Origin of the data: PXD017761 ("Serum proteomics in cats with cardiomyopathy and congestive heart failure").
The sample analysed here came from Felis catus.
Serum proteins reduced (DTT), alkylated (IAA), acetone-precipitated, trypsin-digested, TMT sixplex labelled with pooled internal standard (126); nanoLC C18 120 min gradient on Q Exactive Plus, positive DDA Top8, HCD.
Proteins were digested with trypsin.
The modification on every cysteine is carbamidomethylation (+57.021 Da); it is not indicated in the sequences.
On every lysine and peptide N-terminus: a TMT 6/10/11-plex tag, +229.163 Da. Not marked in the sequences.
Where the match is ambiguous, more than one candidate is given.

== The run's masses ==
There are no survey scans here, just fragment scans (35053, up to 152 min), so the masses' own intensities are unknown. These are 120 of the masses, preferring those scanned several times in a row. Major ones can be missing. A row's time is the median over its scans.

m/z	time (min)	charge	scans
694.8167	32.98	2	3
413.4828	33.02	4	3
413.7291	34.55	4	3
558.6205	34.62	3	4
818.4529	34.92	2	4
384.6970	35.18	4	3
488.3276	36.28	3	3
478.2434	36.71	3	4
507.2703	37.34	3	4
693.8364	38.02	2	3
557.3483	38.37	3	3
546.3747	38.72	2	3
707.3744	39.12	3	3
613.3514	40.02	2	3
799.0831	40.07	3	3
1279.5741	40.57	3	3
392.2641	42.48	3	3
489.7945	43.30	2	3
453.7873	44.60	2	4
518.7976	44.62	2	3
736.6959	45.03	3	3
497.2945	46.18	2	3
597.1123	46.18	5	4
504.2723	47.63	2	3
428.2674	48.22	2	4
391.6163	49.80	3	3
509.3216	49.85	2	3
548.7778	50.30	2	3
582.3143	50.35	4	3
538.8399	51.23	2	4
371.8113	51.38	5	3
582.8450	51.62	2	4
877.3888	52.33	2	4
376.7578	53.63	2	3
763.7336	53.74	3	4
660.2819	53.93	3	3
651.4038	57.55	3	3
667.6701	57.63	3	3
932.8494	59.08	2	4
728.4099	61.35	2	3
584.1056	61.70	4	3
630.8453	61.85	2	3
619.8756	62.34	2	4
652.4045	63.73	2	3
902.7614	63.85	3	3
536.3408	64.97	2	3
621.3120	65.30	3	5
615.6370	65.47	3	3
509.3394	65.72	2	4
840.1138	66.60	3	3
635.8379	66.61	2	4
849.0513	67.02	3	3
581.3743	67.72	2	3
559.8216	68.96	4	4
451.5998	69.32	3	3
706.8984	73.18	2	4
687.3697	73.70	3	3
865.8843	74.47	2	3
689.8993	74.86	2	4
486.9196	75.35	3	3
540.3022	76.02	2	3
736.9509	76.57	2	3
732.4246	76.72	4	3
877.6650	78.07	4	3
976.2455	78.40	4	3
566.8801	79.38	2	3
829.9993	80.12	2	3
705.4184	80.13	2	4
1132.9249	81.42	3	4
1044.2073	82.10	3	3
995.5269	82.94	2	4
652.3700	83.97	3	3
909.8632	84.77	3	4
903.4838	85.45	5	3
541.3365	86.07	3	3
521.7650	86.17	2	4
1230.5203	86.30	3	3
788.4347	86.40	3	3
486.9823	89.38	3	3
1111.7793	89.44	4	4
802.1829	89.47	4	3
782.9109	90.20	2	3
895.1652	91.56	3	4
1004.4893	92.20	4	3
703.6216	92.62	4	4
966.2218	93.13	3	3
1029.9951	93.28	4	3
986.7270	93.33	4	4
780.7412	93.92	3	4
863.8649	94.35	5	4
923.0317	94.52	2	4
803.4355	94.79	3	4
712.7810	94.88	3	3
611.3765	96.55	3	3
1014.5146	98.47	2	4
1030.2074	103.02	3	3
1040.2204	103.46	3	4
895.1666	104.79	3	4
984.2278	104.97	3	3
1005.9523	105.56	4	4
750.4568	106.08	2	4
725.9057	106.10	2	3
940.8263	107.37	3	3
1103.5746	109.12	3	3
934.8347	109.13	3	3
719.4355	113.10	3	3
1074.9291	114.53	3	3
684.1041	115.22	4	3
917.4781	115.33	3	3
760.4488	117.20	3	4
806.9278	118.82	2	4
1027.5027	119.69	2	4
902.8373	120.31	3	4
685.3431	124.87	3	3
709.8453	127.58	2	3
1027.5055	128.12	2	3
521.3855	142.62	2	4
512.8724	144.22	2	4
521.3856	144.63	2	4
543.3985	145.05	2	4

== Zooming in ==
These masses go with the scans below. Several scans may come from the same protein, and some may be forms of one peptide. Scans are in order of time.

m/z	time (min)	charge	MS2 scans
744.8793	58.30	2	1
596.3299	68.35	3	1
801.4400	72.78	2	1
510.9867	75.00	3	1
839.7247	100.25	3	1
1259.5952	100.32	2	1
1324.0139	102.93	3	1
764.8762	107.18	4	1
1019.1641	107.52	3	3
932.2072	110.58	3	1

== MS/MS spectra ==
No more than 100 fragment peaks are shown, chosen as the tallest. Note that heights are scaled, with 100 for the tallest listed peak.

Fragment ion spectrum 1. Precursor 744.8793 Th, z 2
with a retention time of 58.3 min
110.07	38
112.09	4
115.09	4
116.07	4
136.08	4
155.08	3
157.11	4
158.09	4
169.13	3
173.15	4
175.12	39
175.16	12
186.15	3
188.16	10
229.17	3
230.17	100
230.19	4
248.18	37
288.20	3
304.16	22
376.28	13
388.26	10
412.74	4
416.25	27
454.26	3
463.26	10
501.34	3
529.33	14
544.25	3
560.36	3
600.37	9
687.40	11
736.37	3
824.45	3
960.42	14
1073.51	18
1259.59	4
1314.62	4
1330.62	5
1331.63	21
First choice: WIASHTMEER (99%)
Ions assigned: 110.07 is imm(H); 112.09 is imm(R-NH3); 157.11 is y1-H2O; 158.09 is y1-NH3; 175.12 is y1; 230.17 is tag ion; 304.16 is y2; 388.26 is a1; 412.74 is b5++; 416.25 is b1; 454.26 is b6-H2O++; 463.26 is b6++; 501.34 is a2; 529.33 is b2; 600.37 is b3; 687.40 is b4; 736.37 is prec-NH3++; 824.45 is b5; 960.42 is y8; 1073.51 is y9; 1314.62 is b9

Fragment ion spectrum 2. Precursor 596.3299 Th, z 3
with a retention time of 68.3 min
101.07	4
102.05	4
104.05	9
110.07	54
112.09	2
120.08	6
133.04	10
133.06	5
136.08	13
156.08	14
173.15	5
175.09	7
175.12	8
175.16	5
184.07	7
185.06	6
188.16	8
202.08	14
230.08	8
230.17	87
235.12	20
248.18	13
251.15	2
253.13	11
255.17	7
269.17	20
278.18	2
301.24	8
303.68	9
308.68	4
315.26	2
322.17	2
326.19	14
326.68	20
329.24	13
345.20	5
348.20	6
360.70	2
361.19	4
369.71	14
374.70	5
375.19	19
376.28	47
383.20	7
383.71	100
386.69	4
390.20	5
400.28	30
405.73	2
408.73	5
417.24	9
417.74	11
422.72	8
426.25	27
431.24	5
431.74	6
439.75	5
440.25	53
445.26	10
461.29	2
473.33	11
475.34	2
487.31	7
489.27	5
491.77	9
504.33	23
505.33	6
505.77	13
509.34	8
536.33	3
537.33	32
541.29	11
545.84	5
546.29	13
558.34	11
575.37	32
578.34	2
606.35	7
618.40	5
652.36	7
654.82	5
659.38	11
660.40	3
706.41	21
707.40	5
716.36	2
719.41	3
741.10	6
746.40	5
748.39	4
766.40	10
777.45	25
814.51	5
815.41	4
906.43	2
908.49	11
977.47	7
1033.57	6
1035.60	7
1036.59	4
First choice: VAHN(deam)NLMAMAQK (90%); or VAHNN(deam)LMAMAQK (5%)
Positional isomers that this scan does not fully resolve.
Ions assigned, taking the likeliest candidate: 101.07 is imm(Q); 104.05 is imm(M); 110.07 is imm(H); 202.08 is int N(deam)N-CO; 230.08 is int N(deam)N; 230.17 is tag ion; 269.17 is b3++; 301.24 is a1; 326.68 is b4++; 329.24 is b1; 345.20 is y4-NH3++; 374.70 is b5-H2O++; 375.19 is b5-NH3++; 376.28 is y1; 383.71 is b5++; 400.28 is b2; 431.24 is b6-H2O++; 431.74 is b6-NH3++; 440.25 is b6++; 487.31 is y2-NH3; 504.33 is y2; 505.77 is b7++; 509.34 is a3; 537.33 is b3; 541.29 is b8++; 558.34 is y3-NH3; 575.37 is y3; 652.36 is b4; 706.41 is y4; 748.39 is b5-H2O; 766.40 is b5; 777.45 is y5; 908.49 is y6

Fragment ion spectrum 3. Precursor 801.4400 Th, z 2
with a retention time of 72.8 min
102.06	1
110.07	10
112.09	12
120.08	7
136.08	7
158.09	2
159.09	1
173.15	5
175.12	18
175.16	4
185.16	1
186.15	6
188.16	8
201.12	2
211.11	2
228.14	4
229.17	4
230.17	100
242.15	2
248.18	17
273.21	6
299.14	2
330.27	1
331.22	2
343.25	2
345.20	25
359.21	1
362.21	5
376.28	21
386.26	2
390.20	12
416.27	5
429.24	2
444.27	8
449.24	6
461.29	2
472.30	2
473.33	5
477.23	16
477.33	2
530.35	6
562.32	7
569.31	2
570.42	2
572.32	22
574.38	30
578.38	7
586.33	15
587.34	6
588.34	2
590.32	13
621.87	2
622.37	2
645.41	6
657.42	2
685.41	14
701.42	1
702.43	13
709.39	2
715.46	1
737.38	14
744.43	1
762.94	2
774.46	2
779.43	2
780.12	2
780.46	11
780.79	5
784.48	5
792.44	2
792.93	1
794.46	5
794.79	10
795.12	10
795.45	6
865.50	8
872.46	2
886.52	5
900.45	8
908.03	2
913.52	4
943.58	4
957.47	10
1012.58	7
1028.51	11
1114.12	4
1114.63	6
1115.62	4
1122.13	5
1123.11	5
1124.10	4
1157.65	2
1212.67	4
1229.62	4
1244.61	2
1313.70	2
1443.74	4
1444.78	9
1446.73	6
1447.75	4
First choice: CSIFYGAPTK (99%)
Ions assigned: 120.08 is imm(F); 136.08 is imm(Y); 230.17 is tag ion; 362.21 is a1; 376.28 is y1; 390.20 is b1; 449.24 is a2; 477.23 is b2; 562.32 is a3; 574.38 is y3; 590.32 is b3; 645.41 is y4; 685.41 is y5-NH3; 702.43 is y5; 709.39 is a4; 737.38 is b4; 792.44 is prec-H2O++; 792.93 is prec-NH3++; 865.50 is y6; 872.46 is a5; 900.45 is b5; 957.47 is b6; 1012.58 is y7; 1028.51 is b7; 1212.67 is y9

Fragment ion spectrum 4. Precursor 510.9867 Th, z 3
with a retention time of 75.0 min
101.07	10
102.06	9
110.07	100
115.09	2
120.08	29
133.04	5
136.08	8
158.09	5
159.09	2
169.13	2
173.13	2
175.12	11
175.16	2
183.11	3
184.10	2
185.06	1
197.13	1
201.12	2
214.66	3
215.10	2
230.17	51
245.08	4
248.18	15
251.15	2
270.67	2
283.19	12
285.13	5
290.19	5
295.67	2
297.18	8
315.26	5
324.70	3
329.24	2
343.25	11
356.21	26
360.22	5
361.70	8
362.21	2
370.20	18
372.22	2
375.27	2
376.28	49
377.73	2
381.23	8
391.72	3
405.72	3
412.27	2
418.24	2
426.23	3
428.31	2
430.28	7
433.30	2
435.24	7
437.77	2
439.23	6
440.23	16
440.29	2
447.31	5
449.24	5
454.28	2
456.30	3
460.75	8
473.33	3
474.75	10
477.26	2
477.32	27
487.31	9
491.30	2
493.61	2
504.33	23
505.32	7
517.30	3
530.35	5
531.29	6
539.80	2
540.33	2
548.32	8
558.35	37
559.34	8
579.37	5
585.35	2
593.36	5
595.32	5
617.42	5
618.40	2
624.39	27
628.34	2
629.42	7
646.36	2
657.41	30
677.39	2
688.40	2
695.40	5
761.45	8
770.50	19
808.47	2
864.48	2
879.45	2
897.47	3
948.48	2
First choice: ISQVLHFTK (99%)
Ions assigned: 101.07 is imm(Q); 110.07 is imm(H); 120.08 is imm(F); 230.17 is tag ion; 251.15 is int LH; 285.13 is int HF; 315.26 is a1; 343.25 is b1; 372.22 is y4-H2O++; 376.28 is y1; 381.23 is y4++; 412.27 is b2-H2O; 430.28 is b2; 437.77 is y5++; 454.28 is b6++; 477.32 is y2; 487.31 is y6++; 530.35 is a3; 540.33 is b3-H2O; 558.35 is b3; 624.39 is y3; 629.42 is a4; 657.41 is b4; 761.45 is y4; 770.50 is b5

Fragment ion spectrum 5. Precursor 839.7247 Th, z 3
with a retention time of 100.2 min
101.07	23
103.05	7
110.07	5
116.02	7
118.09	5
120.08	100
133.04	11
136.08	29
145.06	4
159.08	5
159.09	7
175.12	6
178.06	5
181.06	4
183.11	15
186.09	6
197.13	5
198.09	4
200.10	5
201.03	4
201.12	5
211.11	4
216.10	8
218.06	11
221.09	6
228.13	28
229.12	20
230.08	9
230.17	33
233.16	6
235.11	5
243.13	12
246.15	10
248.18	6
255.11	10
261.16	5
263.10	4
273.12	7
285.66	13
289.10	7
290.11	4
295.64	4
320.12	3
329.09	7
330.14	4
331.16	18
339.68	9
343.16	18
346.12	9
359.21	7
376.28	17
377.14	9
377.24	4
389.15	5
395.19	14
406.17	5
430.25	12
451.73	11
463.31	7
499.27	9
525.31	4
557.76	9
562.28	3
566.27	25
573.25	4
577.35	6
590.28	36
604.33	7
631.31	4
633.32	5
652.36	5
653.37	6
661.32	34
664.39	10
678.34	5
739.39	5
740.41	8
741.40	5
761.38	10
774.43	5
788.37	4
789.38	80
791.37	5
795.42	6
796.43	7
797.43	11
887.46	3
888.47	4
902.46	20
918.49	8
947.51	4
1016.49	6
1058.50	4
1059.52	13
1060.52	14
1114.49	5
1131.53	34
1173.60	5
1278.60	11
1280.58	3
First choice: EACAQLNDFLEVYGSQGCQV (99%)
Ions assigned: 101.07 is imm(Q); 118.09 is y1; 120.08 is imm(F); 133.04 is imm(C(cam)); 136.08 is imm(Y); 228.13 is y2-H2O; 229.12 is y2-NH3; 230.17 is tag ion; 246.15 is y2; 255.11 is int GSQ-H2O; 273.12 is int GSQ; 330.14 is int GSQG; 343.16 is int LND; 346.12 is int QGC; 359.21 is b1; 377.14 is int NDF; 389.15 is y3-NH3; 406.17 is y3; 430.25 is b2; 562.28 is a3; 590.28 is b3; 633.32 is a4; 661.32 is b4; 761.38 is a5; 789.38 is b5; 902.46 is b6; 1131.53 is b8; 1278.60 is b9

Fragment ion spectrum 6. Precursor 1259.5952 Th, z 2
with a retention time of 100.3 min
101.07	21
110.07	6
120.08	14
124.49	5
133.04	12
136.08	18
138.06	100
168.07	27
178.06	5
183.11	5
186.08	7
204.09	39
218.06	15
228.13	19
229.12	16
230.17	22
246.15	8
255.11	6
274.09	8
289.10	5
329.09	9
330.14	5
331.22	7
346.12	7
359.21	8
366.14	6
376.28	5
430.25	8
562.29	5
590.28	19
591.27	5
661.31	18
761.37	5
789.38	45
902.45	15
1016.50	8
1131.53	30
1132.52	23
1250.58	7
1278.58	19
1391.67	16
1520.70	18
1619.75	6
First choice: EACAQLNDFLEVYGSQGCQV selected as M+1 (90%)
Ions assigned: 101.07 is imm(Q); 120.08 is imm(F); 133.04 is imm(C(cam)); 136.08 is imm(Y); 218.06 is int GC; 228.13 is y2-H2O; 229.12 is y2-NH3; 230.17 is tag ion; 246.15 is y2; 289.10 is int CQ; 331.22 is a1; 346.12 is int QGC; 359.21 is b1; 430.25 is b2; 562.29 is a3; 590.28 is b3; 661.31 is b4; 789.38 is b5; 902.45 is b6; 1016.50 is b7; 1131.53 is b8; 1250.58 is prec-NH3++; 1278.58 is b9; 1391.67 is b10; 1520.70 is b11

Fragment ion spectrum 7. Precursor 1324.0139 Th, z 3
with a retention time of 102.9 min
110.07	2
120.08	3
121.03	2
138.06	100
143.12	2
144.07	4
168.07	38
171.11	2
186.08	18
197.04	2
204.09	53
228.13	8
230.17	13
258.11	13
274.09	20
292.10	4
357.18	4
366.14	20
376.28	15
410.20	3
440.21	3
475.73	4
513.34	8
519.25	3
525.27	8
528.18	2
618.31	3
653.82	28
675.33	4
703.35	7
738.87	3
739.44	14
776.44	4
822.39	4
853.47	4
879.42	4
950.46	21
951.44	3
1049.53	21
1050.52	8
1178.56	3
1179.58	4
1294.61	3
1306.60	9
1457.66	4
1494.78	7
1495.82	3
First choice: ECVGFGAVQEVAVGLVQPASATLYDYYNPEHK (90%)
Ions assigned: 110.07 is imm(H); 120.08 is imm(F); 228.13 is int GAV; 230.17 is tag ion; 357.18 is int VQE; 376.28 is y1; 513.34 is y2; 519.25 is b2; 618.31 is b3; 675.33 is b4; 739.44 is y4; 822.39 is b5; 853.47 is y5; 879.42 is b6; 950.46 is b7; 1049.53 is b8; 1179.58 is y7; 1294.61 is y8; 1457.66 is y9

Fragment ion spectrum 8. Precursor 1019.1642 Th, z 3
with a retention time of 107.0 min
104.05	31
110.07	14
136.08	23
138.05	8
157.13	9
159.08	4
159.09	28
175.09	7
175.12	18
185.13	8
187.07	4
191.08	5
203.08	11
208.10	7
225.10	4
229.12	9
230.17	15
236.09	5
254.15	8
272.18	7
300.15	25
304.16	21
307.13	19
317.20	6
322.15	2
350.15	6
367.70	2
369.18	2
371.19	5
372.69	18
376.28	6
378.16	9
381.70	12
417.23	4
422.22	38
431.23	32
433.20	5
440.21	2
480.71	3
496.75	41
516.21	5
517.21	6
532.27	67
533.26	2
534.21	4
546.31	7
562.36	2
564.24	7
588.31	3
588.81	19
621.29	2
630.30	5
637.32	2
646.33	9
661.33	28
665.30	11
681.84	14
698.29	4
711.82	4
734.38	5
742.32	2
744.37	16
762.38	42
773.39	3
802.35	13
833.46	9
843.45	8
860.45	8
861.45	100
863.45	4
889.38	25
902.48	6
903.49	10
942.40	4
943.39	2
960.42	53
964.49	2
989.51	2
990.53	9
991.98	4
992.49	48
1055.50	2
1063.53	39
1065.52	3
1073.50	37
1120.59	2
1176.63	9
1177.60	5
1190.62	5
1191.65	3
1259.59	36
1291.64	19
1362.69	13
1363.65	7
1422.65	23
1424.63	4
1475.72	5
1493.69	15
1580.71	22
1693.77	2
Against scan 1, this peptide measures about 1566.73 Da heavier. Recurring here: scan 1's y1, y2, y8 and y9.
First choice: STQDTVMALDALSAYWIASHTMEER (99%)
Ions assigned: 104.05 is imm(M); 110.07 is imm(H); 136.08 is imm(Y); 157.13 is int AL-CO; 159.08 is int SA; 159.09 is imm(W); 175.09 is int MA-CO; 175.12 is y1; 185.13 is int AL; 187.07 is int DA; 203.08 is int MA; 208.10 is y3-H2O++; 225.10 is int SH; 229.12 is int LD; 230.17 is tag ion; 300.15 is int ALD; 304.16 is y2; 317.20 is b1; 350.15 is int YW; 371.19 is int ALDA; 433.20 is y3; 480.71 is y8++; 546.31 is b3; 564.24 is y4; 621.29 is y10-H2O++; 630.30 is y10++; 661.33 is b4; 665.30 is y5; 711.82 is y11++; 744.37 is b5-H2O; 762.38 is b5; 802.35 is y6; 833.46 is a6; 843.45 is b6-H2O; 861.45 is b6; 889.38 is y7; 942.40 is y8-H2O; 943.39 is y8-NH3; 960.42 is y8; 992.49 is b7; 1055.50 is y9-H2O; 1063.53 is b8; 1073.50 is y9; 1176.63 is b9; 1259.59 is y10; 1291.64 is b10; 1362.69 is b11; 1422.65 is y11; 1493.69 is y12; 1580.71 is y13

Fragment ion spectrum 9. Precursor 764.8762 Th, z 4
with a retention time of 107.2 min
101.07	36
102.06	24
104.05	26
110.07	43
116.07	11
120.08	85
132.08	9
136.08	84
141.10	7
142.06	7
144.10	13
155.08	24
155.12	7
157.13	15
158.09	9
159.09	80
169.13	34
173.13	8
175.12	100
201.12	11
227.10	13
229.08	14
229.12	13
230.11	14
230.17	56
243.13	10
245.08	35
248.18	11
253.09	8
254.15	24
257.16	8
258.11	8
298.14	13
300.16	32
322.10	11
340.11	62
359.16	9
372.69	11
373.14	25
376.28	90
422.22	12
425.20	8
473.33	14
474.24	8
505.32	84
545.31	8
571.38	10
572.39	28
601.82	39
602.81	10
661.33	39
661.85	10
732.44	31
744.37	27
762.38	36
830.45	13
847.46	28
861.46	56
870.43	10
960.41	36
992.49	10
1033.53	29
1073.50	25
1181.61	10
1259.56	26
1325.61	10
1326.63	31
First choice: STQDTVMALDALSAYWIASHTMEER selected as M+1 (90%)
Ions assigned: 101.07 is imm(Q); 102.06 is imm(E); 104.05 is imm(M); 110.07 is imm(H); 136.08 is imm(Y); 158.09 is y1-NH3; 159.09 is imm(W); 175.12 is y1; 230.17 is tag ion; 300.16 is int ALD; 661.33 is b4; 744.37 is b5-H2O; 762.38 is b5; 861.46 is b6; 960.41 is y8; 992.49 is b7; 1073.50 is y9; 1259.56 is y10

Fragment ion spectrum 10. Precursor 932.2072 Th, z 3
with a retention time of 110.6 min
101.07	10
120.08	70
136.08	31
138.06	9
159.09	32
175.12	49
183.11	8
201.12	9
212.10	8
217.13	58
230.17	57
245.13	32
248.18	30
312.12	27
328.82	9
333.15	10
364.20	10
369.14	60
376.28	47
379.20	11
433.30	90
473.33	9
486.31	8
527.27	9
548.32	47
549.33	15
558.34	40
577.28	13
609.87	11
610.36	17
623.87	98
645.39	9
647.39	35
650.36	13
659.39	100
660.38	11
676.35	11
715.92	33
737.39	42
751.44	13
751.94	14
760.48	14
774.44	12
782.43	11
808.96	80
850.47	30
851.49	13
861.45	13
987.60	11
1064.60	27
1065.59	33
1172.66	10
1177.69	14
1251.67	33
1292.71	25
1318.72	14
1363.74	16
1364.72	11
First choice: DKVGLSGMAIADITLLSGFSALR selected as M+1 (99%)
Ions assigned: 120.08 is imm(F); 175.12 is y1; 183.11 is int LS-H2O; 201.12 is int LS; 230.17 is tag ion; 486.31 is b5++; 549.33 is b7-H2O++; 558.34 is b7++; 623.87 is b8++; 650.36 is y6; 659.39 is b9++; 715.92 is b10++; 737.39 is y7; 751.44 is b11++; 751.94 is b11++ 13C; 774.44 is y15++; 808.96 is b12++; 850.47 is y8; 1064.60 is y10; 1177.69 is y11; 1292.71 is y12; 1363.74 is y13

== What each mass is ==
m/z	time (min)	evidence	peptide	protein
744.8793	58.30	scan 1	WIASHTMEER	C4a anaphylatoxin (A0ABI7YU38)
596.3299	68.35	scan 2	VAHN(deam)NLMAMAQK (site uncertain)	C4a anaphylatoxin (A0ABI7YU38)
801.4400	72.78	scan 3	CSIFYGAPTK	C4a anaphylatoxin (A0ABI7YU38)
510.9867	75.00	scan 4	ISQVLHFTK	C4a anaphylatoxin (A0ABI7YU38)
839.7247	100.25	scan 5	EACAQLNDFLEVYGSQGCQV	C4a anaphylatoxin (A0ABI7YU38)
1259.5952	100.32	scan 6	EACAQLNDFLEVYGSQGCQV selected as M+1	C4a anaphylatoxin (A0ABI7YU38)
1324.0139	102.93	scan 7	ECVGFGAVQEVAVGLVQPASATLYDYYNPEHK	C4a anaphylatoxin (A0ABI7YU38)
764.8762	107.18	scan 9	STQDTVMALDALSAYWIASHTMEER selected as M+1	C4a anaphylatoxin (A0ABI7YU38)
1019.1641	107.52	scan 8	STQDTVMALDALSAYWIASHTMEER	C4a anaphylatoxin (A0ABI7YU38)
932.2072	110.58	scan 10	DKVGLSGMAIADITLLSGFSALR selected as M+1	C4a anaphylatoxin (A0ABI7YU38)

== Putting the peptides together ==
- Scans 1, 2, 3, 4, 5, 6, 7, 8, 9 and 10: 8 peptides of C4a anaphylatoxin (A0ABI7YU38). These scans cover residues 1316-1327, 1405-1429, 1580-1602, 1638-1679, 1751-1759 and 1829-1848 of its 1848 residues.